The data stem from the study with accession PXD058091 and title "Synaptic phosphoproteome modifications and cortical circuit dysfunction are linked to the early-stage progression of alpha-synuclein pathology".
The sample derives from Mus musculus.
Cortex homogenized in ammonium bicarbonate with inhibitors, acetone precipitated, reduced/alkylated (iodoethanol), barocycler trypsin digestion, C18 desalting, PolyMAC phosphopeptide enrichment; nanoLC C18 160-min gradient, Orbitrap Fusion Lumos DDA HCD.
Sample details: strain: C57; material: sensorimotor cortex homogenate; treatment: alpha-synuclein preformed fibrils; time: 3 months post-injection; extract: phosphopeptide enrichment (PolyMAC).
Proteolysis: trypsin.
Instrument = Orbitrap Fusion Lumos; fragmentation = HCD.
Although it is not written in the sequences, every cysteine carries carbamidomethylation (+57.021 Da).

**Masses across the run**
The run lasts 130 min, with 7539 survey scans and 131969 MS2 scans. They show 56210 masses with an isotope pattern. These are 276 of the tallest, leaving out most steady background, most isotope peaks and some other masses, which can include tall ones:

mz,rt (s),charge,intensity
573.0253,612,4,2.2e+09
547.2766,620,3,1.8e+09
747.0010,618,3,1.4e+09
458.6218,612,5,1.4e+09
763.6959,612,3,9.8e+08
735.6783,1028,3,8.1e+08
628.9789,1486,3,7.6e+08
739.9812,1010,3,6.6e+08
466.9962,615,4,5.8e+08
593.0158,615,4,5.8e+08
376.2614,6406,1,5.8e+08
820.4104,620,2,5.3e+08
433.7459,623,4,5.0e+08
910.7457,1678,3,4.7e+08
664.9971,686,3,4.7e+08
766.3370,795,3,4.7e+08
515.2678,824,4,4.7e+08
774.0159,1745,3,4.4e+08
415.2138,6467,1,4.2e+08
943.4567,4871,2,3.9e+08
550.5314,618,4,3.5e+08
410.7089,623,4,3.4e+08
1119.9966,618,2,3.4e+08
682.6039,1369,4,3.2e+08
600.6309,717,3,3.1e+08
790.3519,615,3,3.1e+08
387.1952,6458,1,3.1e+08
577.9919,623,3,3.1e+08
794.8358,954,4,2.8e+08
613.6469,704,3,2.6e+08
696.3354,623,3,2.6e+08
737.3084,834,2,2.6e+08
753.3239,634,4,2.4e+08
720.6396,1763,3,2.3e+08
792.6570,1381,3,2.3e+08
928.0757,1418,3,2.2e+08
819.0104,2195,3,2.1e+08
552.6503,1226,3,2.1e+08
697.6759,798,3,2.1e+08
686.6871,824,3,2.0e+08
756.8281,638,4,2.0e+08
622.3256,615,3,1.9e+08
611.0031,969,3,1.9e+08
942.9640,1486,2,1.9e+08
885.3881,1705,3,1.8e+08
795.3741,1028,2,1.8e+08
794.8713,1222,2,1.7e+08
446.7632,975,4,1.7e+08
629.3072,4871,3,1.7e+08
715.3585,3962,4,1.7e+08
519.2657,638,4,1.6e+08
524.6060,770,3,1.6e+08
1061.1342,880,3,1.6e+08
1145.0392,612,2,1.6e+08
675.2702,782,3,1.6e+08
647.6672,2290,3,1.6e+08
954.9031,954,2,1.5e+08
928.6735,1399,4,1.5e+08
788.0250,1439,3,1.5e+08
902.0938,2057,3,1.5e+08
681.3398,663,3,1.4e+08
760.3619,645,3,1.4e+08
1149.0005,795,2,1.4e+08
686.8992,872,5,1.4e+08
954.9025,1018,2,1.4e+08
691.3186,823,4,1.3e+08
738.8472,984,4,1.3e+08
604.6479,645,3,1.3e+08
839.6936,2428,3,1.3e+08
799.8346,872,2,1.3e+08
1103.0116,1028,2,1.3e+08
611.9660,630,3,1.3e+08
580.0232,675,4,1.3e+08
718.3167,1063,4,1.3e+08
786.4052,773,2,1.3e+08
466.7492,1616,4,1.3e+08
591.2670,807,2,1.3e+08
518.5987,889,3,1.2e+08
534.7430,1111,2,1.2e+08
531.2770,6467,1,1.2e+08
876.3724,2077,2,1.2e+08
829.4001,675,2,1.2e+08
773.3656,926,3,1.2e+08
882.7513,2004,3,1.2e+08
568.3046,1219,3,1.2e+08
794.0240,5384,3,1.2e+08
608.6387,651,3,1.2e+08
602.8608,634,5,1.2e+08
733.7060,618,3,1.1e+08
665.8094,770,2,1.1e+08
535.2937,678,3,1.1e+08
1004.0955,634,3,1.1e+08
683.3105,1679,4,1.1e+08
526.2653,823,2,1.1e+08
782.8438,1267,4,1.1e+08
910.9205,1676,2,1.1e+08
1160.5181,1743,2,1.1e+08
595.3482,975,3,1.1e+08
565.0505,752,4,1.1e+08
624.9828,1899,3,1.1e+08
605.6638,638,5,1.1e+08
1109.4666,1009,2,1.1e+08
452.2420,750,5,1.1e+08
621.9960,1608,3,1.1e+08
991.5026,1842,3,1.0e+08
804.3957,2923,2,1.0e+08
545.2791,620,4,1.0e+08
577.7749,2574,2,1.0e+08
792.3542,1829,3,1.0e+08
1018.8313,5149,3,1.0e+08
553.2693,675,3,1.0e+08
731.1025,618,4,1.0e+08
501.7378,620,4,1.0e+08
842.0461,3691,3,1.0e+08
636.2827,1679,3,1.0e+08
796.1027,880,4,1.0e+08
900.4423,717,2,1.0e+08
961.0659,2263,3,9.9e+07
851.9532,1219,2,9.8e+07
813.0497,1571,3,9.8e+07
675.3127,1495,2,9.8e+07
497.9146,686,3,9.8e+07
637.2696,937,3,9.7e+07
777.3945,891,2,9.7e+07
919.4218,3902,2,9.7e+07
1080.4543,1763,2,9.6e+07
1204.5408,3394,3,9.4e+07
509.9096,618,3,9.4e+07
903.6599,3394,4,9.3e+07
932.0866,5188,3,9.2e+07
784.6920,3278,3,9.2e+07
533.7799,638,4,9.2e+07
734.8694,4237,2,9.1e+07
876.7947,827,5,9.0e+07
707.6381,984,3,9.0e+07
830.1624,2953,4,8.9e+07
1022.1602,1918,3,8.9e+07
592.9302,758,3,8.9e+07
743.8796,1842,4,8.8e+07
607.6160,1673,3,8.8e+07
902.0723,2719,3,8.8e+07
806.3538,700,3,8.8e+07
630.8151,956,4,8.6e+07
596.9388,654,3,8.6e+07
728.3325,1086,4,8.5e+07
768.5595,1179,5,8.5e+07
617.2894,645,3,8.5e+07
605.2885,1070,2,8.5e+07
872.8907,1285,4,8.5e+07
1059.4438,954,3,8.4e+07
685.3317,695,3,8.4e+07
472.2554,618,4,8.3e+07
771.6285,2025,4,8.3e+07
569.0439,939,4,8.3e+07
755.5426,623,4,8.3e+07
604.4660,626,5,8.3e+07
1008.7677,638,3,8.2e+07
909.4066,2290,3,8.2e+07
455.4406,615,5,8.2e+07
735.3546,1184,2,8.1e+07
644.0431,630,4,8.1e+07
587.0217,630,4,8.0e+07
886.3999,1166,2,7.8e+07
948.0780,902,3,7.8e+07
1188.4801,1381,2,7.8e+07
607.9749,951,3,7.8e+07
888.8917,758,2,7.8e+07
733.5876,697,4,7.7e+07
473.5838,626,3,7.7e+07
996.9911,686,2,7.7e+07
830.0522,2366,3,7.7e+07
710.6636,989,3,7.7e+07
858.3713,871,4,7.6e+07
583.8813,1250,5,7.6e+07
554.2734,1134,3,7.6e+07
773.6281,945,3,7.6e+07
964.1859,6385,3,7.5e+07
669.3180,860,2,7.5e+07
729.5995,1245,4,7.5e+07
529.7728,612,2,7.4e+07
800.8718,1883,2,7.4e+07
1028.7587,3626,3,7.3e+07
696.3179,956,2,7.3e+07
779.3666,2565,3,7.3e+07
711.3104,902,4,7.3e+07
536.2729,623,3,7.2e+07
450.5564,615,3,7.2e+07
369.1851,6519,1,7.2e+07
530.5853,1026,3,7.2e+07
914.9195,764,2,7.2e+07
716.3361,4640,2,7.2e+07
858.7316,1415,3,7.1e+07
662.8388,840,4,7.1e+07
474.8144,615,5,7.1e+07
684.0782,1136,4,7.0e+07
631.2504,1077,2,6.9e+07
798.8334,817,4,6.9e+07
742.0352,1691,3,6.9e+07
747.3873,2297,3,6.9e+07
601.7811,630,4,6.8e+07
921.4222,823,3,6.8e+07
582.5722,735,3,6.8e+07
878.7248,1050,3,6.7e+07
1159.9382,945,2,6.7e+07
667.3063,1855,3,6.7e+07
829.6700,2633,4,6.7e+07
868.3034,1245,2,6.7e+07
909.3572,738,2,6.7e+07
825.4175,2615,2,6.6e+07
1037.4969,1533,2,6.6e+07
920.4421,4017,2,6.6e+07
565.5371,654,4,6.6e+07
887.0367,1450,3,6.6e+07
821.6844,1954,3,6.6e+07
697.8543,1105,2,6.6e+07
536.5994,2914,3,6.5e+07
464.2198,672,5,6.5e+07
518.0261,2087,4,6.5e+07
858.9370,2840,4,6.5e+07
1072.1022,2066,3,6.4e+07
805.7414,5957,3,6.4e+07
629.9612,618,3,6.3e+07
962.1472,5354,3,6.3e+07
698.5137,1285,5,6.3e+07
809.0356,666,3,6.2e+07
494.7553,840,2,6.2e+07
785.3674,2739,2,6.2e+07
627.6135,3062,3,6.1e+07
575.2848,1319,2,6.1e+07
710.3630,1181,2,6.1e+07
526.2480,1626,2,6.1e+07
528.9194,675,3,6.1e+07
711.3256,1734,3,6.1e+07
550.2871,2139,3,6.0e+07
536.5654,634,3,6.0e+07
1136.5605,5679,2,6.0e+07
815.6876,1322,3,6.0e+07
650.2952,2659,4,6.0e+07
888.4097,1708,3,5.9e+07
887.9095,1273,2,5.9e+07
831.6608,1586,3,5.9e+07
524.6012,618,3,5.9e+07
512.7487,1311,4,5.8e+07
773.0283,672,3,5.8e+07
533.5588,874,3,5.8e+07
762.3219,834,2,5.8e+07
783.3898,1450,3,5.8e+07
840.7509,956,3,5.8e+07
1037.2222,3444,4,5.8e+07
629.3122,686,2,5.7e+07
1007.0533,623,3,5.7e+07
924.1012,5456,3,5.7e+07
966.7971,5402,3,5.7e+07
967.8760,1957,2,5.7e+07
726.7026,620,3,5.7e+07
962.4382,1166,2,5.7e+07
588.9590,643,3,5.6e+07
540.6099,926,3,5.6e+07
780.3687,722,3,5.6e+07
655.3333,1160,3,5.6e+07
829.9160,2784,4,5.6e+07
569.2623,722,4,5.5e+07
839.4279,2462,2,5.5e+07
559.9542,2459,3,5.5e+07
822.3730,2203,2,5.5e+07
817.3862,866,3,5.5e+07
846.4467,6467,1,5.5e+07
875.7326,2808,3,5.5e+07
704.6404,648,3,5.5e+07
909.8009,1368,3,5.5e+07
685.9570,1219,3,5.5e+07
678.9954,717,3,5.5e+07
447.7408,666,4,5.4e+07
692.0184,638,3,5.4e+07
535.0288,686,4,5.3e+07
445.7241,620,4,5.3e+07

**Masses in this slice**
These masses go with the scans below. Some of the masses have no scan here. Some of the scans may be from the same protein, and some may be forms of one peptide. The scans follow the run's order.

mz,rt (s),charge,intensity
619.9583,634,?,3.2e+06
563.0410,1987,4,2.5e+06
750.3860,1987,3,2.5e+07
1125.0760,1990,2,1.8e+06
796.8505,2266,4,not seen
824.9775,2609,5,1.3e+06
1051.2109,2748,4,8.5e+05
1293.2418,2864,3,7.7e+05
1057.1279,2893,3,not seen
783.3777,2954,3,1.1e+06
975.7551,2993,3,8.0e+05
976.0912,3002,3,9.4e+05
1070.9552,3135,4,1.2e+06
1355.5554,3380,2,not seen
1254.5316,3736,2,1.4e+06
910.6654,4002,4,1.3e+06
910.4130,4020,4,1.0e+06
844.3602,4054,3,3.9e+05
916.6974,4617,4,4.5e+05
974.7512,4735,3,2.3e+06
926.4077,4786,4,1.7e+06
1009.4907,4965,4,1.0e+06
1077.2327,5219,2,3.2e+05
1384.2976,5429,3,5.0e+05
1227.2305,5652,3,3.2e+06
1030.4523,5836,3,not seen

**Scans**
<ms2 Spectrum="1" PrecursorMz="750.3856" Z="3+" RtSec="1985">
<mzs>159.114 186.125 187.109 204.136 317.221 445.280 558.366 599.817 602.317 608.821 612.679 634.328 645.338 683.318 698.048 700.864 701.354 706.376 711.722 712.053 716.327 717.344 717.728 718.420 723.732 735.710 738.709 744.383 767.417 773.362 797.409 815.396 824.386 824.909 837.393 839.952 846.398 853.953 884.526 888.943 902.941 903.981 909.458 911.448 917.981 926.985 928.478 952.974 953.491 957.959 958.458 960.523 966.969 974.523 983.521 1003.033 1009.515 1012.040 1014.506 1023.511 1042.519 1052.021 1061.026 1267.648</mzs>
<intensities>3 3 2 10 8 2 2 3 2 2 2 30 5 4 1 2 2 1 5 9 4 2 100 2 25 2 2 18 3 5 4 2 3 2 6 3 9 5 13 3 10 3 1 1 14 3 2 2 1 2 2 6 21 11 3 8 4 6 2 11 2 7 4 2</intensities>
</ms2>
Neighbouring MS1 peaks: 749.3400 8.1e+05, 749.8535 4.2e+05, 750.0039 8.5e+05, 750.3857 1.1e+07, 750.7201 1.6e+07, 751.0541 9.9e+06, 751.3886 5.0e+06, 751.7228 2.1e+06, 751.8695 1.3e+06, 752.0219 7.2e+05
Top hit: SVEERDVINRS[+79.9663]PTQLQLGK 0.99
Protein: Rho GTPase-activating protein 32 (Arhgap32, Q811P8)
Identified fragments: 159.114 (y3²⁺), 186.125 (y2-H2O), 187.109 (b2), 204.136 (y2), 317.221 (y3), 445.280 (y4), 558.366 (y5), 599.817 (b10²⁺), 634.328 (b11-H3PO4²⁺), 645.338 (y16³⁺), 683.318 (b11²⁺), 716.327 (b6), 717.728 (parent-H3PO4³⁺), 744.383 (parent-H2O³⁺), 767.417 (y13²⁺), 773.362 (b13-H2O²⁺), 797.409 (b14-H3PO4²⁺), 815.396 (b7), 837.393 (b14-H2O²⁺), 846.398 (b14²⁺), 853.953 (b15-H3PO4²⁺), 884.526 (y8), 902.941 (b15²⁺), 911.448 (b8-NH3), 917.981 (b16-H3PO4²⁺), 928.478 (b8), 957.959 (b16-H2O²⁺), 958.458 (b16-NH3²⁺), 966.969 (b16²⁺), 974.523 (b17-H3PO4²⁺), 1003.033 (b18-H3PO4²⁺), 1014.506 (b17-H2O²⁺), 1023.511 (b17²⁺), 1042.519 (b9), 1052.021 (b18²⁺), 1267.648 (b11-H3PO4)

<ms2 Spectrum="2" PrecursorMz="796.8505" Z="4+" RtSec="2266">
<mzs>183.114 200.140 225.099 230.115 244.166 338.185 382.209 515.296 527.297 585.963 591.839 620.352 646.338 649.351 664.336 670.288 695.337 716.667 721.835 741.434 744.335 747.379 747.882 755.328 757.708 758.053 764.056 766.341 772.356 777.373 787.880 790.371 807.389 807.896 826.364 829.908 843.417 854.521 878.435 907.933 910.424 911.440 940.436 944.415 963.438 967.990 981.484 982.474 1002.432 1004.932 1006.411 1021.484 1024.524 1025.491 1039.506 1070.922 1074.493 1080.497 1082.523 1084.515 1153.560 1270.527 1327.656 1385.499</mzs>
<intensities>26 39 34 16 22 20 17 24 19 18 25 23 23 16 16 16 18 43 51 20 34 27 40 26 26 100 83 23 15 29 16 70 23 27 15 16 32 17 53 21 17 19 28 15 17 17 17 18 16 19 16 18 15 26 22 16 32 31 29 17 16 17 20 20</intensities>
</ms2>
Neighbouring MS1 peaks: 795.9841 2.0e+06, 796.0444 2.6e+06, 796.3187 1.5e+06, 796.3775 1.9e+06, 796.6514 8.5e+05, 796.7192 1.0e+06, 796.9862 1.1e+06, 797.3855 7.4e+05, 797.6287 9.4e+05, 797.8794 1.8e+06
Top hit: DKAHHPLSGS[+79.9663]PEENSSTATM[+15.9949]AYMMATPAR 0.35; alternatively DKAHHPLS[+79.9663]GSPEENSSTATM[+15.9949]AYMMATPAR 0.10; alternatively something else 0.55
Protein: Rho GTPase-activating protein 32 (Arhgap32, Q811P8), if the peptide is right
Identified fragments under the best match: 515.296 (y5), 646.338 (y6), 772.356 (parent-H3PO4⁴⁺), 777.373 (y7), 940.436 (y8), 1004.932 (b19-H2O²⁺)

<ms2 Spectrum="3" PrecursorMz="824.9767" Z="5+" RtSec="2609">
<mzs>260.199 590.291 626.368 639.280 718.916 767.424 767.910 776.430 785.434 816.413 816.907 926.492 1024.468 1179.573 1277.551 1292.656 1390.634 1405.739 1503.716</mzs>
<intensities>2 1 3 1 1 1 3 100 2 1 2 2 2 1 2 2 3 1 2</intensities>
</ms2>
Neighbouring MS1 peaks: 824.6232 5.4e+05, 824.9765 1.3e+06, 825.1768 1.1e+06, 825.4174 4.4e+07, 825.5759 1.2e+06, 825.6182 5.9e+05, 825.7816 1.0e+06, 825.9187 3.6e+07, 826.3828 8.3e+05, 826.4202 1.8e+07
Top hit: unidentified

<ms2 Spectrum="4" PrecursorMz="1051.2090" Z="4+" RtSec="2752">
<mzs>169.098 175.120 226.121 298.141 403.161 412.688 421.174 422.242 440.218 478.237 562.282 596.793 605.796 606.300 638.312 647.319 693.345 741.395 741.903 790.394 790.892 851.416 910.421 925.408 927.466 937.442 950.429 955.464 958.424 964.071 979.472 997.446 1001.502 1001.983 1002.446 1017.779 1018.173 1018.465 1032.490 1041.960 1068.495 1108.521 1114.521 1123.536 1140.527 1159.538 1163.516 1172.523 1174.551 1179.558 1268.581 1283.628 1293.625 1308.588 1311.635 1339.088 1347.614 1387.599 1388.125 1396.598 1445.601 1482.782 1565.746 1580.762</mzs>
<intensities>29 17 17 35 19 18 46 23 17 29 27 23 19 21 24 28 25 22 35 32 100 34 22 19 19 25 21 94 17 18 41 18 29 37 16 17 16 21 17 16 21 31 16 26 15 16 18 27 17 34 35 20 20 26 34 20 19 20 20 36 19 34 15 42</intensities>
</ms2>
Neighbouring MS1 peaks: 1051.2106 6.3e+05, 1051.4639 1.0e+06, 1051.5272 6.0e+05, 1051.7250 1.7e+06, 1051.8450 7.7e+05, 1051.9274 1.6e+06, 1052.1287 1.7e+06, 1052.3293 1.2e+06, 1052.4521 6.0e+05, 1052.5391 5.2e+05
Top hit: SRGEHSSTLPASTPSYTSGTS[+79.9663]PTS[+79.9663]LSSLEEDSDSSPSRR via the M+1 peak 0.10; alternatively SRGEHSSTLPASTPSYTSGTS[+79.9663]PTSLSSLEEDSDS[+79.9663]SPSRR via the M+1 peak 0.10; alternatively SRGEHSSTLPASTPSYTSGTSPTS[+79.9663]LSSLEEDSDSS[+79.9663]PSRR via the M+1 peak 0.05; alternatively SRGEHSSTLPASTPSYTSGTSPTS[+79.9663]LSSLEEDSDSSPS[+79.9663]RR via the M+1 peak 0.05; alternatively something else 0.70
Protein: Protein bassoon (Bsn, O88737), if the peptide is right
Identified fragments under the best match: 175.120 (y1), 412.688 (b8-H2O²⁺), 478.237 (b9²⁺), 562.282 (b11²⁺), 596.793 (b12-H2O²⁺), 605.796 (b12²⁺), 606.300 (b12²⁺ 13C), 647.319 (b13-H2O²⁺), 927.466 (a9), 937.442 (b9-H2O), 955.464 (b9), 964.071 (y26³⁺), 1123.536 (b11), 1172.523 (y22-H3PO4²⁺), 1293.625 (b13-H2O), 1311.635 (b13), 1396.598 (y26-H3PO4²⁺), 1445.601 (y26²⁺)

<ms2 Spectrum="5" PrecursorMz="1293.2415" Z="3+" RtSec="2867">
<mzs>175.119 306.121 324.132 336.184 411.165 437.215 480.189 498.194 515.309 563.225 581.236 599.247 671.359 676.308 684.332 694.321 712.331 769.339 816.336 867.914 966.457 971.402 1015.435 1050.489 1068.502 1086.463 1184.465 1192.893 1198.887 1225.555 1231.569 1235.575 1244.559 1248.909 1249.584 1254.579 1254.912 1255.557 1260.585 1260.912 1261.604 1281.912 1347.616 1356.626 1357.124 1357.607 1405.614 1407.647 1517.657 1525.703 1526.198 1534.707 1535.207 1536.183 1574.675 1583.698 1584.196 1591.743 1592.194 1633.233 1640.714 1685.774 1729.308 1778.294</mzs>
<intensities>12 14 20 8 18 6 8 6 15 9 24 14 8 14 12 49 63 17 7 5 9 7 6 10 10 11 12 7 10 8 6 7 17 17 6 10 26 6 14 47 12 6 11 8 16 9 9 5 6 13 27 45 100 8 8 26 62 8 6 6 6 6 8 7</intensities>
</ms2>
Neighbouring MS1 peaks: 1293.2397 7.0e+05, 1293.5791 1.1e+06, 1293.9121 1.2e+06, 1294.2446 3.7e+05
Top hit: GEHSSTLPASTPSYTSGTSPTSLSSLEEDSDSS[+79.9663]PSRR 0.70; alternatively GEHSSTLPASTPSYTSGTSPTSLSSLEEDSDS[+79.9663]SPSRR 0.15
Protein: Protein bassoon (Bsn, O88737)
Identified fragments under the best match: 175.119 (y1), 306.121 (b3-H2O), 324.132 (b3), 336.184 (y6-H3PO4²⁺), 411.165 (b4), 437.215 (y8-H3PO4²⁺), 480.189 (b5-H2O), 498.194 (b5), 515.309 (y4), 581.236 (b6-H2O), 599.247 (b6), 671.359 (y6-H3PO4), 684.332 (a7), 694.321 (b7-H2O), 712.331 (b7), 769.339 (y6), 816.336 (y14²⁺), 966.457 (y18-H3PO4²⁺), 971.402 (y8), 1050.489 (b11-H2O), 1068.502 (b11), 1260.585 (parent-H3PO4³⁺), 1260.912 (parent-H3PO4³⁺ 13C), 1356.626 (y26-H3PO4²⁺), 1357.124 (y26-H3PO4²⁺ 13C), 1405.614 (y26²⁺), 1534.707 (y30-H3PO4²⁺), 1535.207 (y30-H3PO4²⁺ 13C), 1583.698 (y30²⁺), 1584.196 (y30²⁺ 13C), 1633.233 (b33-H3PO4²⁺)

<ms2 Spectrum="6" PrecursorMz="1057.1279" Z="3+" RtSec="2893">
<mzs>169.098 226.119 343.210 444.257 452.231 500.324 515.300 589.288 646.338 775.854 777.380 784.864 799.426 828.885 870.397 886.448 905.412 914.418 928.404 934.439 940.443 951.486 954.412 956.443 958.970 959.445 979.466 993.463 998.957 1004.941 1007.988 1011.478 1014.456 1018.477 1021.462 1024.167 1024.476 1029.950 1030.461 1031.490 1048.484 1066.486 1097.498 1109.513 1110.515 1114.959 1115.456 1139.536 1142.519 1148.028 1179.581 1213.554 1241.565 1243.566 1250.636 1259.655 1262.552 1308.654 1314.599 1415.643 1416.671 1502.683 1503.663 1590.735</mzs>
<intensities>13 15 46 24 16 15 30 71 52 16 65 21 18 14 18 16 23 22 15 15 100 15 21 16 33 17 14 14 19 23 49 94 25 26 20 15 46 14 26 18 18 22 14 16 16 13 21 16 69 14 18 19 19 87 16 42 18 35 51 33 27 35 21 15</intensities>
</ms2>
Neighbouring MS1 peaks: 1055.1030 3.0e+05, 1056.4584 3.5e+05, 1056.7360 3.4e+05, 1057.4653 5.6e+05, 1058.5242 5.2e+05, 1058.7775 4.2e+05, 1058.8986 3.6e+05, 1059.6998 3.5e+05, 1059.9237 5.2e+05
Top hit: DKAHHPLSGS[+79.9663]PEENSSTATMAYMMATPAR via the M+1 peak 0.85; alternatively DKAHHPLS[+79.9663]GSPEENSSTATMAYMMATPAR via the M+1 peak 0.10
Protein: Rho GTPase-activating protein 32 (Arhgap32, Q811P8)
Identified fragments under the best match: 169.098 (int(PA)), 226.119 (b2-H2O), 343.210 (y3), 444.257 (y4), 452.231 (b4), 515.300 (y5), 589.288 (b5), 646.338 (y6), 777.380 (y7), 784.864 (b15-H3PO4²⁺), 799.426 (b7), 886.448 (b8), 914.418 (b18-H3PO4²⁺), 940.443 (y8), 954.412 (b18-H2O²⁺), 993.463 (y9-H2O), 1004.941 (b19-H2O²⁺), 1011.478 (y9), 1029.950 (y19²⁺), 1030.461 (b20-H3PO4²⁺), 1114.959 (b21²⁺), 1115.456 (b21²⁺ 13C), 1142.519 (y10), 1241.565 (y24-H3PO4²⁺), 1243.566 (y11), 1314.599 (y12), 1415.643 (y13), 1502.683 (y14)

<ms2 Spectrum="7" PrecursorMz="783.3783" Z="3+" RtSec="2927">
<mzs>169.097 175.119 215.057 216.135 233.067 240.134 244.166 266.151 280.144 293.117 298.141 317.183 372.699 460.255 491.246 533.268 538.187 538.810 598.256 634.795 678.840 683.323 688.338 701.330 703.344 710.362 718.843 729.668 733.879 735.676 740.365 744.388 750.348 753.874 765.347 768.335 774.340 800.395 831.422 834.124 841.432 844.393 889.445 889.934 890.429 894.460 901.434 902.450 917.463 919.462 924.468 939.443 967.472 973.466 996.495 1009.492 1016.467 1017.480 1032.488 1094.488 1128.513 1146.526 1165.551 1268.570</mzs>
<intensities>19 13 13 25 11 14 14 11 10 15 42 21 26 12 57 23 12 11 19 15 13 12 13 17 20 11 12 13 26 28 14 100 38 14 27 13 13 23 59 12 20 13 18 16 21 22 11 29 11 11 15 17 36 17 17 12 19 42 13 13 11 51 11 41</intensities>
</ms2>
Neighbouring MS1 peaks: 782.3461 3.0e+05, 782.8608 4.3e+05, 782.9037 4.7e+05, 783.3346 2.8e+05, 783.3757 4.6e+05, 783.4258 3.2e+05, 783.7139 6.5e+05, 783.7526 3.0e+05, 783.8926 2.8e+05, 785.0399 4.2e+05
Top hit: SKTPPSNLS[+79.9663]PIEDASPTEELR 0.75; alternatively SKTPPS[+79.9663]NLSPIEDASPTEELR 0.25
Protein: Protein bassoon (Bsn, O88737)
Identified fragments under the best match: 175.119 (y1), 216.135 (b2), 317.183 (b3), 372.699 (y6²⁺), 678.840 (y12²⁺), 710.362 (b14-H3PO4²⁺), 744.388 (y6), 750.348 (b14-H2O²⁺), 753.874 (b15-H3PO4²⁺), 831.422 (y7), 894.460 (b9-H3PO4), 902.450 (y8), 967.472 (y18-H3PO4²⁺), 1016.467 (y18²⁺), 1017.480 (y9), 1128.513 (y10-H2O), 1146.526 (y10)

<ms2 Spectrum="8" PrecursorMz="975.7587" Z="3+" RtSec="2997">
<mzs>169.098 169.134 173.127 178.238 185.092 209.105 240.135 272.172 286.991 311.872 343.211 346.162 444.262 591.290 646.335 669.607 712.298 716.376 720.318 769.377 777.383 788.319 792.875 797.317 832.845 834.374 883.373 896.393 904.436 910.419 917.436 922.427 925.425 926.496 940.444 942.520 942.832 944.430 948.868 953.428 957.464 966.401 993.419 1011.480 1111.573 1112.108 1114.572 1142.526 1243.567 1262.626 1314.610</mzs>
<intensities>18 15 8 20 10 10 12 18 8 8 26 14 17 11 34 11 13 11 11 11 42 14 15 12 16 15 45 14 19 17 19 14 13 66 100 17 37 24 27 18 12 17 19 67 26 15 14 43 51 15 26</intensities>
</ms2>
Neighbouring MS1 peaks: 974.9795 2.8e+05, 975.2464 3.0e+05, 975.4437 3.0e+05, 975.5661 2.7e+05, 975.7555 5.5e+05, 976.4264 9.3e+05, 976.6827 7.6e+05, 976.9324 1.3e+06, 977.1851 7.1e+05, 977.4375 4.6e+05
Top hit: AHHPLSGS[+79.9663]PEENSSTATMAYMMATPAR 0.65; alternatively AHHPLS[+79.9663]GSPEENSSTATMAYMMATPAR 0.15; alternatively AHHPLSGSPEENS[+79.9663]STATMAYMMATPAR 0.10
Protein: Rho GTPase-activating protein 32 (Arhgap32, Q811P8)
Identified fragments under the best match: 169.098 (int(PA)), 209.105 (b2), 343.211 (y3), 346.162 (b3), 444.262 (y4), 646.335 (y6), 712.298 (b13²⁺), 769.377 (b8-H3PO4), 777.383 (y7), 792.875 (b16-H3PO4²⁺), 797.317 (b15-H2O²⁺), 832.845 (b16-H2O²⁺), 883.373 (b17-H2O²⁺), 922.427 (y8-H2O), 940.444 (y8), 944.430 (b19-H3PO4²⁺), 948.868 (b18-H2O²⁺), 993.419 (b19²⁺), 1011.480 (y9), 1142.526 (y10), 1243.567 (y11), 1314.610 (y12)

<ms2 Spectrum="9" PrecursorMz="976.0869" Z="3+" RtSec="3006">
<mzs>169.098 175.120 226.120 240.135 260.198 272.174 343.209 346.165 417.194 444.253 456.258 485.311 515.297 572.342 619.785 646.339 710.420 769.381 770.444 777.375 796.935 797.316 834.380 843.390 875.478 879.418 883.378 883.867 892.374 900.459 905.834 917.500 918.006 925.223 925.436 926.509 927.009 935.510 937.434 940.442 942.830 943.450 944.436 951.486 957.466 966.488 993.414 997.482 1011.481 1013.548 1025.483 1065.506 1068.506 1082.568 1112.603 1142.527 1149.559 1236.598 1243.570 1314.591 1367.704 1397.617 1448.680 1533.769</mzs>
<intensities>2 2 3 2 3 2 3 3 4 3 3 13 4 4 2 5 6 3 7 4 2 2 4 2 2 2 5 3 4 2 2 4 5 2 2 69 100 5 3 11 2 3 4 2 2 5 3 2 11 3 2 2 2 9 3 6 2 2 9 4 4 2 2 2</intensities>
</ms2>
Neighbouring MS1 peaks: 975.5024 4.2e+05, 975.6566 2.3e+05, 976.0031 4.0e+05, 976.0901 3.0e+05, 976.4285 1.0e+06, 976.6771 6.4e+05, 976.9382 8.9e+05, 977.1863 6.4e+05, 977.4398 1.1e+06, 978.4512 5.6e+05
Top hit: AHHPLSGS[+79.9663]PEENSSTATMAYMMATPAR via the M+1 peak 0.80; alternatively AHHPLS[+79.9663]GSPEENSSTATMAYMMATPAR via the M+1 peak 0.20
Protein: Rho GTPase-activating protein 32 (Arhgap32, Q811P8)
Identified fragments under the best match: 175.120 (y1), 343.209 (y3), 346.165 (b3), 515.297 (y5), 619.785 (b12-H3PO4²⁺), 646.339 (y6), 769.381 (b8-H3PO4), 777.375 (y7), 843.390 (b17-H3PO4²⁺), 883.867 (b17-NH3²⁺), 892.374 (b17²⁺), 940.442 (y8), 993.414 (b19²⁺), 1011.481 (y9), 1142.527 (y10), 1243.570 (y11)

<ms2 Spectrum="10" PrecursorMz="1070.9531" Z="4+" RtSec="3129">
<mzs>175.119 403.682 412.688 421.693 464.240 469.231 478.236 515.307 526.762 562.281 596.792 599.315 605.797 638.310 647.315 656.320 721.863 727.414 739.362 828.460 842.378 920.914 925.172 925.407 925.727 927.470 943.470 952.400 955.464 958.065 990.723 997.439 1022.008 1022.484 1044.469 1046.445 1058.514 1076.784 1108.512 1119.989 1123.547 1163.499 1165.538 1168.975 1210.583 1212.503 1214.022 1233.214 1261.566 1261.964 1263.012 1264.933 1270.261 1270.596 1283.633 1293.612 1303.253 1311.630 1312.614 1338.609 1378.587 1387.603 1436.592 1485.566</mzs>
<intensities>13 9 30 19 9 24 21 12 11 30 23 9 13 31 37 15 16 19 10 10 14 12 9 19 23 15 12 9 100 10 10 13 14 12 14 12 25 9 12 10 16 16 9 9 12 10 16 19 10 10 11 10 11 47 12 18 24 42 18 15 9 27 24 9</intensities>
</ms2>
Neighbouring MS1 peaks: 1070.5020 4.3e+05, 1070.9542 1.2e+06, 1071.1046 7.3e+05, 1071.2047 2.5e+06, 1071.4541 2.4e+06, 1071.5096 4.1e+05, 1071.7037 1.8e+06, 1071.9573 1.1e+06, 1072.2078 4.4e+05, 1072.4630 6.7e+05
Top hit: SRGEHSSTLPASTPSYTSGTS[+79.9663]PTSLS[+79.9663]SLEEDSDSS[+79.9663]PSRR 0.20; alternatively SRGEHSSTLPASTPSYTSGTS[+79.9663]PTSLSS[+79.9663]LEEDSDSS[+79.9663]PSRR 0.20; alternatively something else 0.60
Protein: Protein bassoon (Bsn, O88737), if the peptide is right
Identified fragments under the best match: 175.119 (y1), 412.688 (b8-H2O²⁺), 421.693 (b8²⁺), 469.231 (b9-H2O²⁺), 478.236 (b9²⁺), 515.307 (y4), 526.762 (b10²⁺), 562.281 (b11²⁺), 596.792 (b12-H2O²⁺), 605.797 (b12²⁺), 647.315 (b13-H2O²⁺), 656.320 (b13²⁺), 739.362 (b15-H2O²⁺), 842.378 (b8), 927.470 (a9), 955.464 (b9), 990.723 (y26³⁺), 1046.445 (parent-H3PO4⁴⁺), 1123.547 (b11), 1168.975 (y21-H3PO4²⁺), 1210.583 (b12), 1263.012 (y23-H3PO4²⁺), 1283.633 (a13), 1293.612 (b13-H2O), 1311.630 (b13), 1436.592 (y26-H3PO4²⁺), 1485.566 (y26²⁺)

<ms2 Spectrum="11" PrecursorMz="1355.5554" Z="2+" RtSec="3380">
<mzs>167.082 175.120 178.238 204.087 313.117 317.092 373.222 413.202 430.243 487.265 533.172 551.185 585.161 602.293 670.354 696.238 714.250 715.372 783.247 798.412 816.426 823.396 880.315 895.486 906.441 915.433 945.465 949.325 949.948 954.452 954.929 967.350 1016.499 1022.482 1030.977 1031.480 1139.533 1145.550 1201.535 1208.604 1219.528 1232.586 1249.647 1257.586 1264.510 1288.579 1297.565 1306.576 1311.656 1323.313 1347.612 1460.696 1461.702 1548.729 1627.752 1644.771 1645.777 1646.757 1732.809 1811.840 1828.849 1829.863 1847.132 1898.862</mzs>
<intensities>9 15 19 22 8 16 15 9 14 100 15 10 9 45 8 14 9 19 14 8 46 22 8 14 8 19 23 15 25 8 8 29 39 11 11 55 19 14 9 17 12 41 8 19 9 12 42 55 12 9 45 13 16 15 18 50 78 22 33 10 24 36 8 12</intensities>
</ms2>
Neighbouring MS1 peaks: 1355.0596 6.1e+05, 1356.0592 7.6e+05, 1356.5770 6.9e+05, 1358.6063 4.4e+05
Top hit: SSCSEYS[+79.9663]PSPSLDSEAETLDGGPTR via the M+1 peak 0.95
Protein: Protein bassoon (Bsn, O88737)
Identified fragments: 175.120 (y1), 317.092 (b3-H2O), 373.222 (y3), 430.243 (y4), 487.265 (y5), 533.172 (b5-H2O), 551.185 (b5), 602.293 (y6), 696.238 (b6-H2O), 714.250 (b6), 715.372 (y7), 798.412 (y8-H2O), 816.426 (y8), 880.315 (b8-H3PO4), 945.465 (y9), 967.350 (b9-H3PO4), 1016.499 (y10), 1030.977 (y20-H3PO4²⁺), 1031.480 (y20-H3PO4²⁺ 13C), 1145.550 (y11), 1232.586 (y12), 1264.510 (b12-H3PO4), 1347.612 (y13), 1460.696 (y14), 1461.702 (y14 13C), 1627.752 (y16-NH3), 1644.771 (y16), 1645.777 (y16 13C), 1811.840 (y18-NH3), 1828.849 (y18), 1829.863 (y18 13C)

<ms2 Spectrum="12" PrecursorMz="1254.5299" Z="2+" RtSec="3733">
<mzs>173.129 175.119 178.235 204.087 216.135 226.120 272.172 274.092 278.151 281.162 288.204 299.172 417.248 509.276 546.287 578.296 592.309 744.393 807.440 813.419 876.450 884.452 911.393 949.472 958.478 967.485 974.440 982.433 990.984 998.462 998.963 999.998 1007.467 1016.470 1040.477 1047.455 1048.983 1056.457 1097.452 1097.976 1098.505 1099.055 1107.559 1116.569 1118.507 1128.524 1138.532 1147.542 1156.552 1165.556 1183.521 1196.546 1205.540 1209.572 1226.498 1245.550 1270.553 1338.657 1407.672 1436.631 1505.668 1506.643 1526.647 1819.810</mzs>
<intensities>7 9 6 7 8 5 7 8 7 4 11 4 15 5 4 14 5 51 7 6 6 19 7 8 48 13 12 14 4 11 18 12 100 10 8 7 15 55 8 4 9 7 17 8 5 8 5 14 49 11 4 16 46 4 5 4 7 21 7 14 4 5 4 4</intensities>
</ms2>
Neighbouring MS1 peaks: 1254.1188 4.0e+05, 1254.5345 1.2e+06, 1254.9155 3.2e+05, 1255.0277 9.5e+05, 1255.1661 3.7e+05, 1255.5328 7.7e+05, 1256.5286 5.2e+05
Top hit: SKT[+79.9663]PPSNLS[+79.9663]PIEDAS[+79.9663]PTEELR 0.85; alternatively S[+79.9663]KTPPSNLS[+79.9663]PIEDAS[+79.9663]PTEELR 0.10
Protein: Protein bassoon (Bsn, O88737)
Identified fragments under the best match: 175.119 (y1), 216.135 (b2), 288.204 (y2), 299.172 (b3-H3PO4), 417.248 (y3), 509.276 (int(PPSNL)), 546.287 (y4), 744.393 (y6), 807.440 (b8-H3PO4), 813.419 (y7-H3PO4), 884.452 (y8-H3PO4), 911.393 (y7), 974.440 (b9-H3PO4), 982.433 (y8), 1007.467 (y18-H3PO4²⁺), 1047.455 (y18-H2O²⁺), 1056.457 (y18²⁺), 1097.452 (y9), 1097.976 (y19-H3PO4²⁺), 1128.524 (y10-H3PO4), 1205.540 (parent-H3PO4²⁺), 1226.498 (y10), 1338.657 (y12-H3PO4), 1436.631 (y12), 1505.668 (y13-H3PO4), 1526.647 (b13), 1819.810 (y16-H3PO4)

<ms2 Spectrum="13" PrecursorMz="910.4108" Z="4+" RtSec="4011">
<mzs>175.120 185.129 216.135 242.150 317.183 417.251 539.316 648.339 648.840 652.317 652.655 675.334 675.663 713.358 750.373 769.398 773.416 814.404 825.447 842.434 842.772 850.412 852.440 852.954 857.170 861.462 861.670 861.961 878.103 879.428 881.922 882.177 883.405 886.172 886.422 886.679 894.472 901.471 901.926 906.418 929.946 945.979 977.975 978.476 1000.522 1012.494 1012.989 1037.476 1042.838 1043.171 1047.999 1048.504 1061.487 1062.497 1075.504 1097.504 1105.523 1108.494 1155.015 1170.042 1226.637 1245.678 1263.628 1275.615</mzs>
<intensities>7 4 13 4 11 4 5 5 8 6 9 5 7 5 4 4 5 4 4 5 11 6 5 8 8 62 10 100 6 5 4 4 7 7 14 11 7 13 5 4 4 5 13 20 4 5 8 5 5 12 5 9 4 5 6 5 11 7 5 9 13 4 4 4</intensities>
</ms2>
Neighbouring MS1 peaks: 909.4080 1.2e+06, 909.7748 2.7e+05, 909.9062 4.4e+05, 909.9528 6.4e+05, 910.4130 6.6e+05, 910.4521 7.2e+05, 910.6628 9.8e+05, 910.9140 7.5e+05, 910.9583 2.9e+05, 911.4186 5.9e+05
Top hit: SKTPPSNLS[+79.9663]PIEDAS[+79.9663]PTEELRQAAEM[+15.9949]EELHR 0.85; alternatively something else 0.15
Protein: Protein bassoon (Bsn, O88737)
Identified fragments: 175.120 (y1), 216.135 (b2), 317.183 (b3), 652.317 (y16³⁺), 652.655 (y16³⁺ 13C), 814.404 (y13²⁺), 825.447 (b8), 894.472 (b9-H3PO4), 945.979 (y16-CH4SO²⁺), 977.975 (y16²⁺), 978.476 (y16²⁺ 13C), 1012.494 (y17-H3PO4²⁺), 1012.989 (y17-H3PO4²⁺ 13C), 1047.999 (y18-H3PO4²⁺), 1048.504 (y18-H3PO4²⁺ 13C), 1105.523 (y19-H3PO4²⁺), 1170.042 (y20-H3PO4²⁺)

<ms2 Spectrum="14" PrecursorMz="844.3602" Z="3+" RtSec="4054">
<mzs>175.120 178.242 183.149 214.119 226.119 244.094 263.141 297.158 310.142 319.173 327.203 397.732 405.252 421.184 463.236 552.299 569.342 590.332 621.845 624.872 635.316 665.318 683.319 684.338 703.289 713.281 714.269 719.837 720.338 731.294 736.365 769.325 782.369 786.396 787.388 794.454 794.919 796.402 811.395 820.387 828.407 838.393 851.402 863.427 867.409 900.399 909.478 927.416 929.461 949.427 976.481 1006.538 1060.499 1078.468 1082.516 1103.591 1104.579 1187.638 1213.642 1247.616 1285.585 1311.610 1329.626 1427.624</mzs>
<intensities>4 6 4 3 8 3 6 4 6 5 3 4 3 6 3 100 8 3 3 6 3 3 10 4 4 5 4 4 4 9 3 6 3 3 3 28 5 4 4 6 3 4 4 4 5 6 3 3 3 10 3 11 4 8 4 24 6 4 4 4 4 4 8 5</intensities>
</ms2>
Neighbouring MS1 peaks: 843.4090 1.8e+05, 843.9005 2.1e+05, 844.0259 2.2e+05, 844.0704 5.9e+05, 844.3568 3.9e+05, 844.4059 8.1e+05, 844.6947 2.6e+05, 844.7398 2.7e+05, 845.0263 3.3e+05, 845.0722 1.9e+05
Top hit: QILEMS[+79.9663]AEEDNLEEDDTAVSGR 0.90
Protein: Protein bassoon (Bsn, O88737)
Identified fragments: 175.120 (y1), 319.173 (y3), 590.332 (y6), 684.338 (b6-H3PO4), 820.387 (y8), 949.427 (y9), 1078.468 (y10)

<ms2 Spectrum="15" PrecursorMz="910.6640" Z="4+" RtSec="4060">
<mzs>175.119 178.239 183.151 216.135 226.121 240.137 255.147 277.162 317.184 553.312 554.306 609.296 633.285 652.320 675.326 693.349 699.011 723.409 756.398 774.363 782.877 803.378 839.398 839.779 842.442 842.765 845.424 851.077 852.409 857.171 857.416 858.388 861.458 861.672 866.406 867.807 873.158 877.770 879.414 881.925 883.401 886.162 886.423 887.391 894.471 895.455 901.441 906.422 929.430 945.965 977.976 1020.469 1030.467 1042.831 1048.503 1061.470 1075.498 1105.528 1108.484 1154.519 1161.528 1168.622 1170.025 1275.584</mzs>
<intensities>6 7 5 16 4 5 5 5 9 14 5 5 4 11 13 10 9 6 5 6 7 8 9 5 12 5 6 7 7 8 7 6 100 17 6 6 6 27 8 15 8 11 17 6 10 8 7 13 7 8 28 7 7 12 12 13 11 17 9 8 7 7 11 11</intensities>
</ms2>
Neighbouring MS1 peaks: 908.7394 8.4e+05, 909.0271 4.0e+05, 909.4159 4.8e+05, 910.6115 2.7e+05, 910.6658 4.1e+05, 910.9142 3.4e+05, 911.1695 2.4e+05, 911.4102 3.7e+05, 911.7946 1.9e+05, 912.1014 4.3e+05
Top hit: SKTPPSNLS[+79.9663]PIEDAS[+79.9663]PTEELRQAAEM[+15.9949]EELHR via the M+1 peak 0.65; alternatively SKTPPS[+79.9663]NLSPIEDAS[+79.9663]PTEELRQAAEM[+15.9949]EELHR via the M+1 peak 0.20; alternatively something else 0.15
Protein: Protein bassoon (Bsn, O88737)
Identified fragments under the best match: 175.119 (y1), 216.135 (b2), 317.184 (b3), 554.306 (y4), 652.320 (y16³⁺), 894.471 (b9-H3PO4), 929.430 (y15²⁺), 977.976 (y16²⁺), 1030.467 (y8), 1061.470 (y17²⁺), 1105.528 (y19-H3PO4²⁺), 1154.519 (y19²⁺), 1170.025 (y20-H3PO4²⁺), 1275.584 (y21²⁺)

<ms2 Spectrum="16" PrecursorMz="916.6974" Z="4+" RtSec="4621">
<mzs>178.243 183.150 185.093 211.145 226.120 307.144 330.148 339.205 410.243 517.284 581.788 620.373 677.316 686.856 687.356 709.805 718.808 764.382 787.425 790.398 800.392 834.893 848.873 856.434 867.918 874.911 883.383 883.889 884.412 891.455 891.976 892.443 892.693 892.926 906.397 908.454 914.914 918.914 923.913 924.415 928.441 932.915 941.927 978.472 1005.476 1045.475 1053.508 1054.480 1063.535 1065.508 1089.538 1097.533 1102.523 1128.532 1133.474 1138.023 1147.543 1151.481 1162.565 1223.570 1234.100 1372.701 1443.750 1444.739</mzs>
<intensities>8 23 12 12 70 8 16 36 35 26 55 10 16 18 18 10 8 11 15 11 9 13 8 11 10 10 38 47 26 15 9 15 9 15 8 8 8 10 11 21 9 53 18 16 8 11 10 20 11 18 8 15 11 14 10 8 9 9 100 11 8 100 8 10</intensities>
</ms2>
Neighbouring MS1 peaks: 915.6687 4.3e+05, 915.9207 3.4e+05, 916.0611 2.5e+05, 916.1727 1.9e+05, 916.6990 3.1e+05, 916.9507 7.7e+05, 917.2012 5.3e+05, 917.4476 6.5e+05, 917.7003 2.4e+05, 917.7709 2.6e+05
Top hit: SPSVS[+79.9663]PDRGSTPTSPYSVPQIAPLPSSTLCPICK 0.60; alternatively SPS[+79.9663]VSPDRGSTPTSPYSVPQIAPLPSSTLCPICK 0.15; alternatively S[+79.9663]PSVSPDRGSTPTSPYSVPQIAPLPSSTLCPICK 0.10; alternatively something else 0.15
Protein: Protein bassoon (Bsn, O88737)
Identified fragments under the best match: 183.150 (int(PL-CO)), 185.093 (b2), 211.145 (int(PL)), 226.120 (int(PQ)), 307.144 (y2), 339.205 (int(PQI)), 410.243 (int(PQIA)), 517.284 (y4), 581.788 (y10²⁺), 677.316 (y5), 686.856 (y12²⁺), 687.356 (y12²⁺ 13C), 709.805 (b14-H2O²⁺), 718.808 (b14²⁺), 790.398 (y6), 848.873 (b16²⁺), 883.383 (b17-H2O²⁺), 883.889 (b17-NH3²⁺), 891.455 (y7), 892.926 (b18-H3PO4²⁺), 932.915 (b18-H2O²⁺), 941.927 (b18²⁺), 978.472 (y8), 1005.476 (b20-H3PO4²⁺), 1045.475 (b20-H2O²⁺), 1053.508 (b11-H3PO4), 1054.480 (b20²⁺), 1065.508 (y9), 1097.533 (b22-H3PO4²⁺), 1102.523 (b21-NH3²⁺), 1133.474 (b11-H2O), 1138.023 (b22-NH3²⁺), 1151.481 (b11), 1162.565 (y10), 1372.701 (y12), 1443.750 (y13)

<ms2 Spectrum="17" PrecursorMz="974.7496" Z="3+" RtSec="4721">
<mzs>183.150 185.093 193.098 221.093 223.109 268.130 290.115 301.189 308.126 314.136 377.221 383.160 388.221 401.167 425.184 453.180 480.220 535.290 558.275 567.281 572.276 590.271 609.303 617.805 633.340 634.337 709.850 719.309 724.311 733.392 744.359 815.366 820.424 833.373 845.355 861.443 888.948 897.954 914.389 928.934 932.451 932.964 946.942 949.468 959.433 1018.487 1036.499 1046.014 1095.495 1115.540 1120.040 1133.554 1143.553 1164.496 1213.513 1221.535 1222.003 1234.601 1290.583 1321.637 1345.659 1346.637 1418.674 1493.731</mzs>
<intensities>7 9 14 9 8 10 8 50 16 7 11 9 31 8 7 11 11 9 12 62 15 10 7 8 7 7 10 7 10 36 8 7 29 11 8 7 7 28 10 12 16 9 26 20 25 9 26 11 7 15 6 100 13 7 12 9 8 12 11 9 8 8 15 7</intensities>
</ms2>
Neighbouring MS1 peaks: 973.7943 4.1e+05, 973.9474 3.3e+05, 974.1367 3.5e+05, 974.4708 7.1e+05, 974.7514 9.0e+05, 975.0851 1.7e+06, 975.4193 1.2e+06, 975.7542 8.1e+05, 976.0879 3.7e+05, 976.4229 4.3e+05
Top hit: GYSYFTGSS[+79.9663]PPLS[+79.9663]PSTPSESPTFSPGK 0.75; alternatively GYSYFTGS[+79.9663]SPPLS[+79.9663]PSTPSESPTFSPGK 0.20
Protein: Protein bassoon (Bsn, O88737)
Identified fragments under the best match: 185.093 (int(PS)), 193.098 (a2), 221.093 (b2), 290.115 (b3-H2O), 301.189 (y3), 308.126 (b3), 314.136 (int(PSE)), 388.221 (y4), 401.167 (int(PSES)), 453.180 (b4-H2O), 535.290 (y5), 558.275 (y11-H2O²⁺), 567.281 (y11²⁺), 617.805 (y12²⁺), 709.850 (y14²⁺), 719.309 (b6), 733.392 (y7), 744.359 (y15-H3PO4²⁺), 820.424 (y8), 845.355 (b8-H2O), 897.954 (y18-H3PO4²⁺), 946.942 (y18²⁺), 949.468 (y9), 1018.487 (y10-H2O), 1036.499 (y10), 1115.540 (y11-H2O), 1133.554 (y11), 1234.601 (y12), 1321.637 (y13)

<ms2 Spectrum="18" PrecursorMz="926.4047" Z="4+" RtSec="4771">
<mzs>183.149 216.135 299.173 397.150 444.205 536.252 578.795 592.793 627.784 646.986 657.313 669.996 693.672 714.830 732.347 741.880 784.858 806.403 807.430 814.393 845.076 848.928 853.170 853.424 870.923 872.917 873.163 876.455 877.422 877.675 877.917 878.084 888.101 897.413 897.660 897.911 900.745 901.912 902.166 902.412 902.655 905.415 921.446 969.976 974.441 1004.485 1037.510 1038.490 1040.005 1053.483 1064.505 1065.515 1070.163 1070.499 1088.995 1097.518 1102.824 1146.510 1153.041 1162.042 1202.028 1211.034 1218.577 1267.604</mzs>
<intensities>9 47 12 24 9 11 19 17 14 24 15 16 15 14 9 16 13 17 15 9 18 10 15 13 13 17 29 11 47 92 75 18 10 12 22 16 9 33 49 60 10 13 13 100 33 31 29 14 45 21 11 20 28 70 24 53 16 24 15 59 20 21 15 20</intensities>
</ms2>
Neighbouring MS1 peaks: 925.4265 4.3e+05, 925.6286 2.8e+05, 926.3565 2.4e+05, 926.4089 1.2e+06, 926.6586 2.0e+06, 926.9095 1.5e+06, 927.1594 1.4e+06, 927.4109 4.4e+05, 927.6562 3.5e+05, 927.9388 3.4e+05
Top hit: SKT[+79.9663]PPSNLS[+79.9663]PIEDAS[+79.9663]PTEELRQAAEMEELHR 0.70; alternatively S[+79.9663]KTPPSNLS[+79.9663]PIEDAS[+79.9663]PTEELRQAAEMEELHR 0.15; alternatively SKT[+79.9663]PPS[+79.9663]NLSPIEDAS[+79.9663]PTEELRQAAEMEELHR 0.05
Protein: Protein bassoon (Bsn, O88737)
Identified fragments under the best match: 216.135 (b2), 299.173 (b3-H3PO4), 397.150 (b3), 444.205 (b8-H2O²⁺), 536.252 (b10-H3PO4²⁺), 592.793 (b11-H3PO4²⁺), 646.986 (y16³⁺), 657.313 (b12-H3PO4²⁺), 714.830 (b13-H3PO4²⁺), 741.880 (y12²⁺), 806.403 (y13²⁺), 814.393 (y6), 870.923 (y14²⁺), 877.422 (a8), 901.912 (parent-H3PO4⁴⁺), 902.166 (parent-H3PO4⁴⁺ 13C), 902.412 (parent-H3PO4⁴⁺ 13C2), 902.655 (parent-H3PO4⁴⁺ 13C3), 905.415 (b8), 921.446 (y15²⁺), 969.976 (y16²⁺), 974.441 (b9-H3PO4), 1004.485 (y17-H3PO4²⁺), 1040.005 (y18-H3PO4²⁺), 1053.483 (y17²⁺), 1088.995 (y18²⁺), 1097.518 (y19-H3PO4²⁺), 1102.824 (y28³⁺), 1146.510 (y19²⁺), 1162.042 (y20-H3PO4²⁺), 1202.028 (y20-H2O²⁺), 1211.034 (y20²⁺), 1218.577 (y21-H3PO4²⁺)

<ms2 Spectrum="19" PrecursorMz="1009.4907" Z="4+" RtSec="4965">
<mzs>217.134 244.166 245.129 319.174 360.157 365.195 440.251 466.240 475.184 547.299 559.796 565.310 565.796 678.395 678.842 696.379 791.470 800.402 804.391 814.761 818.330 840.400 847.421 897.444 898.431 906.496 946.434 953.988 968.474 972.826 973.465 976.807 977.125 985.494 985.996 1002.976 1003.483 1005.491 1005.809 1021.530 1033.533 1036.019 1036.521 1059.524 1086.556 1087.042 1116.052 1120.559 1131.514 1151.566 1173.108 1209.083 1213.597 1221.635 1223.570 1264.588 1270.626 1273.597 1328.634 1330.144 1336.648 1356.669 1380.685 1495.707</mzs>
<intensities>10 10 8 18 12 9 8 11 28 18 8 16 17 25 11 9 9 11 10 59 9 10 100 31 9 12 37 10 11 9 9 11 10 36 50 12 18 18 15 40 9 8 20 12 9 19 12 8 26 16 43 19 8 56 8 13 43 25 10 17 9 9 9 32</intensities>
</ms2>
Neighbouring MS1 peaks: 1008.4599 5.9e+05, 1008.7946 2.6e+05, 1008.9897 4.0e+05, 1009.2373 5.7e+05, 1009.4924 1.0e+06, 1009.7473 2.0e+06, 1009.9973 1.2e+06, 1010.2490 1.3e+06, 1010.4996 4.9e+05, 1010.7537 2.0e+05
Top hit: INHTVILDDPFDDPPDLLIPDRS[+79.9663]PEPTKEQLDSGR 0.90
Protein: Peptidyl-prolyl cis-trans isomerase-like 4 (Ppil4, Q9CXG3)
Identified fragments: 217.134 (int(PF-CO)), 245.129 (int(PF)), 319.174 (y3), 360.157 (int(DPF)), 365.195 (b3), 466.240 (b4), 475.184 (int(DDPF)), 547.299 (b5-H2O), 559.796 (b10²⁺), 565.310 (b5), 565.796 (y10²⁺), 678.395 (b6), 678.842 (y12²⁺), 791.470 (b7), 804.391 (y7), 840.400 (y14²⁺), 847.421 (y22³⁺), 897.444 (y16-H3PO4²⁺), 906.496 (b8), 946.434 (y16²⁺), 953.988 (y17-H3PO4²⁺), 1002.976 (y17²⁺), 1003.483 (y17²⁺ 13C), 1005.491 (y26³⁺), 1021.530 (b9), 1033.533 (y9), 1059.524 (y18²⁺), 1116.052 (y19²⁺), 1173.108 (y21-H3PO4²⁺), 1213.597 (y21-NH3²⁺), 1221.635 (y22-H3PO4²⁺), 1270.626 (y22²⁺), 1336.648 (y24-H3PO4²⁺), 1356.669 (y12), 1380.685 (b12), 1495.707 (b13)

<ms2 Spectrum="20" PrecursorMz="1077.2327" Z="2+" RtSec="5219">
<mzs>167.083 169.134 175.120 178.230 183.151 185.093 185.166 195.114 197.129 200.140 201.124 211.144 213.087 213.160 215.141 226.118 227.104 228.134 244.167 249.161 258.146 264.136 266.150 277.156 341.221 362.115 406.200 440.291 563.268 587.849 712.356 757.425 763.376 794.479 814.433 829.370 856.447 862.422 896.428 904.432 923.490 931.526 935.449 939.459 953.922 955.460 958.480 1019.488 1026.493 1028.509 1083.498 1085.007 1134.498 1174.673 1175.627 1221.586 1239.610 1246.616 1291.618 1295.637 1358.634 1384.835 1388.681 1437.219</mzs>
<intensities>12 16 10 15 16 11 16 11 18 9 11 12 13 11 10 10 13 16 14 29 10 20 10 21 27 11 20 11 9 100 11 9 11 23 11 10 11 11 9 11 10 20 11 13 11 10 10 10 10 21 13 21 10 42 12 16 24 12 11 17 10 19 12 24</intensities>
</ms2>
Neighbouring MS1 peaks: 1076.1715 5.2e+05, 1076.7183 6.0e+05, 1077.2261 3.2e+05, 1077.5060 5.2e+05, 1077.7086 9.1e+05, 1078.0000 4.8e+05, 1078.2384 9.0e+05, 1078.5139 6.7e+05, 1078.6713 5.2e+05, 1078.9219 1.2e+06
Top hit: unassigned

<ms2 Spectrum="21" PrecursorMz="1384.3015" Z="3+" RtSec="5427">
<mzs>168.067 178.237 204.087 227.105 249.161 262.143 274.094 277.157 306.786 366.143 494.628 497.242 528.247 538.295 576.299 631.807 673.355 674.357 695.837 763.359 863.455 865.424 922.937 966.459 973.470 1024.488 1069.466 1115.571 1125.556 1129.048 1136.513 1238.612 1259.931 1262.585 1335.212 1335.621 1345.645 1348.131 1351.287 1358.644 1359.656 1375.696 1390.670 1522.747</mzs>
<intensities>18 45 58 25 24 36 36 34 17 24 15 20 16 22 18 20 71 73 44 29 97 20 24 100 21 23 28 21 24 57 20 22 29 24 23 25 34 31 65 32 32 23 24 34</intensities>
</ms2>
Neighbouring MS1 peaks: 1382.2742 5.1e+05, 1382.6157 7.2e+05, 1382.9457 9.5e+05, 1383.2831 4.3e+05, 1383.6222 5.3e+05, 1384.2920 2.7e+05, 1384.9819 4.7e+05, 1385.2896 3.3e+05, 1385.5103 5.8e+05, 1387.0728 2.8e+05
Top hit: LYYGLS[+79.9663]EGEVAGHPAGPDPLDPTDLN[+0.9840]GAHFDPEVYLDK via the M+1 peak 0.90
Protein: Vacuolar protein sorting-associated protein 51 homolog (Vps51, Q3UVL4)
Identified fragments: 227.105 (int(PE)), 249.161 (a2), 262.143 (y2), 277.157 (b2), 497.242 (b4), 538.295 (y4), 631.807 (y10²⁺), 695.837 (y12²⁺), 863.455 (y7), 865.424 (b8-H3PO4), 966.459 (y17²⁺), 1125.556 (y9), 1129.048 (y20²⁺), 1351.287 (parent-H3PO4³⁺), 1358.644 (b13-H3PO4), 1359.656 (b13-H3PO4 13C), 1390.670 (y12)

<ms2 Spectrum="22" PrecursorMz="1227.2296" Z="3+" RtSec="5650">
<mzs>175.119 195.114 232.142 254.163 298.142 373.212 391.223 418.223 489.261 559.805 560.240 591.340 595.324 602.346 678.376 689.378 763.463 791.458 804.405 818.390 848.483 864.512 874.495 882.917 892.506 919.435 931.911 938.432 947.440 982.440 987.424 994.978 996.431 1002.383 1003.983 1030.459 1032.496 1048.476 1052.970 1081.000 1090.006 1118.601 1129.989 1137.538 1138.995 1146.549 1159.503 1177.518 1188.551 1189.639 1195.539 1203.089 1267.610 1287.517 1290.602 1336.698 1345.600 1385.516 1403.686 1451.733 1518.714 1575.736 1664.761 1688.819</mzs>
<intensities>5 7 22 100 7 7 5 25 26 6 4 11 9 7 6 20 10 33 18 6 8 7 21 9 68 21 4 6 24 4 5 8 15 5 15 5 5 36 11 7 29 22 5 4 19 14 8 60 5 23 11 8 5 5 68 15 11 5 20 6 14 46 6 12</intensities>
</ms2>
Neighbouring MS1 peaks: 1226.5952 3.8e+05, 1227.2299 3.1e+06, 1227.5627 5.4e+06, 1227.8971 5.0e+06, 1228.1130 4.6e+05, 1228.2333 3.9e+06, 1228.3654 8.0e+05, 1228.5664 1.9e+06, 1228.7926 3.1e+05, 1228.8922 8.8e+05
Top hit: RPHSLSITPEAFDS[+79.9663]DEELGDILEEDDSLAWGR 0.99
Protein: Protein bassoon (Bsn, O88737)
Identified fragments: 175.119 (y1), 232.142 (y2), 254.163 (b2), 298.142 (int(PEA)), 373.212 (b3-H2O), 391.223 (b3), 418.223 (y3), 489.261 (y4), 559.805 (b10²⁺), 560.240 (int(PEAFD)), 591.340 (b5), 595.324 (b11²⁺), 602.346 (y5), 678.376 (b6), 689.378 (y6), 763.463 (a7), 791.458 (b7), 804.405 (y7), 818.390 (b15-H3PO4²⁺), 864.512 (a8), 874.495 (b8-H2O), 882.917 (b16-H3PO4²⁺), 892.506 (b8), 919.435 (y8), 931.911 (b16²⁺), 947.440 (b17-H3PO4²⁺), 987.424 (b17-H2O²⁺), 996.431 (b17²⁺), 1003.983 (b18-H3PO4²⁺), 1030.459 (y9-H2O), 1032.496 (b19-H3PO4²⁺), 1048.476 (y9), 1052.970 (b18²⁺), 1090.006 (b20-H3PO4²⁺), 1118.601 (b10), 1129.989 (b20-H2O²⁺), 1138.995 (b20²⁺), 1146.549 (b21-H3PO4²⁺), 1159.503 (y10-H2O), 1177.518 (y10), 1189.639 (b11), 1195.539 (b21²⁺), 1203.089 (b22-H3PO4²⁺), 1267.610 (b23-H3PO4²⁺), 1290.602 (y11), 1336.698 (b12), 1345.600 (y24-H3PO4²⁺), 1403.686 (y12), 1451.733 (b13), 1518.714 (y13), 1575.736 (y14), 1664.761 (y30-H3PO4²⁺), 1688.819 (y15)

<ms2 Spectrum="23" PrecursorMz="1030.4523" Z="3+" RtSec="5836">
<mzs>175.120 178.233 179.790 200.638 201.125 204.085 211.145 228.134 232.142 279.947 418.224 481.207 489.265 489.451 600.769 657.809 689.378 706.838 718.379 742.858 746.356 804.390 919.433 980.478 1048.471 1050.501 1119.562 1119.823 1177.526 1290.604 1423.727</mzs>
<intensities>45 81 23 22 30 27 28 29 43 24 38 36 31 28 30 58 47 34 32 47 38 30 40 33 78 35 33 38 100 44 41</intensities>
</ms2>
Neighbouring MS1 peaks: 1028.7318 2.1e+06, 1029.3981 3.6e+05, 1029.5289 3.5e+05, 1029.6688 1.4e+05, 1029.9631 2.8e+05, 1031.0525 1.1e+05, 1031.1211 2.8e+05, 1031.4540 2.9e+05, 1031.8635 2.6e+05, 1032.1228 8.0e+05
Against scan 22, the neutral mass is about 590.33 Da lighter. Recurring here: scan 22's y2, y3, y4, y6, y8, y9, y10 and y11. Moved by the same mass: that scan's b7 to 201.125 (b2 here).
Top hit: SIT[+79.9663]PEAFDSDEELGDILEEDDSLAWGR 0.75; alternatively SITPEAFDS[+79.9663]DEELGDILEEDDSLAWGR 0.10; alternatively something else 0.15
Protein: Protein bassoon (Bsn, O88737)
Identified fragments under the best match: 175.120 (y1), 201.125 (b2), 232.142 (y2), 418.224 (y3), 489.265 (y4), 689.378 (y6), 919.433 (y8), 1048.471 (y9), 1177.526 (y10), 1290.604 (y11)

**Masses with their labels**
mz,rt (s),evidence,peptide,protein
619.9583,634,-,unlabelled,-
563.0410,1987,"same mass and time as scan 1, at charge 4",SVEERDVINRS[+79.9663]PTQLQLGK,Arhgap32
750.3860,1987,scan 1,SVEERDVINRS[+79.9663]PTQLQLGK,Arhgap32
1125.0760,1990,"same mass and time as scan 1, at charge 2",SVEERDVINRS[+79.9663]PTQLQLGK,Arhgap32
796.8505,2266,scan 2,DKAHHPLSGS[+79.9663]PEENSSTATM[+15.9949]AYMMATPAR (only a guess),"Arhgap32, if the peptide is right"
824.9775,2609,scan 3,unlabelled,-
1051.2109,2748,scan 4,SRGEHSSTLPASTPSYTSGTS[+79.9663]PTS[+79.9663]LSSLEEDSDSSPSRR via the M+1 peak (only a guess),"Bsn, if the peptide is right"
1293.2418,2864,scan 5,GEHSSTLPASTPSYTSGTSPTSLSSLEEDSDSS[+79.9663]PSRR (site uncertain),Bsn
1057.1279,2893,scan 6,DKAHHPLSGS[+79.9663]PEENSSTATMAYMMATPAR via the M+1 peak (site uncertain),Arhgap32
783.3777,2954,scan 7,SKTPPSNLS[+79.9663]PIEDASPTEELR (site uncertain),Bsn
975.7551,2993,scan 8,AHHPLSGS[+79.9663]PEENSSTATMAYMMATPAR (site uncertain),Arhgap32
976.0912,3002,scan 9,AHHPLSGS[+79.9663]PEENSSTATMAYMMATPAR via the M+1 peak (site uncertain),Arhgap32
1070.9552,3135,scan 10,SRGEHSSTLPASTPSYTSGTS[+79.9663]PTSLS[+79.9663]SLEEDSDSS[+79.9663]PSRR (only a guess),"Bsn, if the peptide is right"
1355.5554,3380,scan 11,SSCSEYS[+79.9663]PSPSLDSEAETLDGGPTR via the M+1 peak,Bsn
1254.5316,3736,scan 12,SKT[+79.9663]PPSNLS[+79.9663]PIEDAS[+79.9663]PTEELR (site uncertain),Bsn
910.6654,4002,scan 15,SKTPPSNLS[+79.9663]PIEDAS[+79.9663]PTEELRQAAEM[+15.9949]EELHR via the M+1 peak (site uncertain),Bsn
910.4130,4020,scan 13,SKTPPSNLS[+79.9663]PIEDAS[+79.9663]PTEELRQAAEM[+15.9949]EELHR,Bsn
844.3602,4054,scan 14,QILEMS[+79.9663]AEEDNLEEDDTAVSGR,Bsn
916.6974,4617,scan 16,SPSVS[+79.9663]PDRGSTPTSPYSVPQIAPLPSSTLCPICK (site uncertain),Bsn
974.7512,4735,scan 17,GYSYFTGSS[+79.9663]PPLS[+79.9663]PSTPSESPTFSPGK (site uncertain),Bsn
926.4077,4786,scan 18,SKT[+79.9663]PPSNLS[+79.9663]PIEDAS[+79.9663]PTEELRQAAEMEELHR (site uncertain),Bsn
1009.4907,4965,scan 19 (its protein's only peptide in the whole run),INHTVILDDPFDDPPDLLIPDRS[+79.9663]PEPTKEQLDSGR,Ppil4 (rests on one peptide)
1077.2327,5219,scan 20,unlabelled,-
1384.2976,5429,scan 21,LYYGLS[+79.9663]EGEVAGHPAGPDPLDPTDLN[+0.9840]GAHFDPEVYLDK via the M+1 peak,Vps51
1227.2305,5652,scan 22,RPHSLSITPEAFDS[+79.9663]DEELGDILEEDDSLAWGR,Bsn
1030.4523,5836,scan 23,SIT[+79.9663]PEAFDSDEELGDILEEDDSLAWGR (site uncertain),Bsn

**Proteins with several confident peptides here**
- Scans 1, 6, 8 and 9: 3 peptides of Rho GTPase-activating protein 32 (Arhgap32, Q811P8). These scans cover residues 942-960 and 1246-1274 of its 2089 residues. Scan 2 may belong here too.
- Scans 5, 7, 11, 12, 13, 14, 15, 16, 17, 18, 22 and 23: 9 peptides of Protein bassoon (Bsn, O88737). These scans cover residues 138-171, 776-807, 860-881, 987-1023, 1100-1155 and 1474-1500 of its 3942 residues. Scans 4 and 10 may belong here too.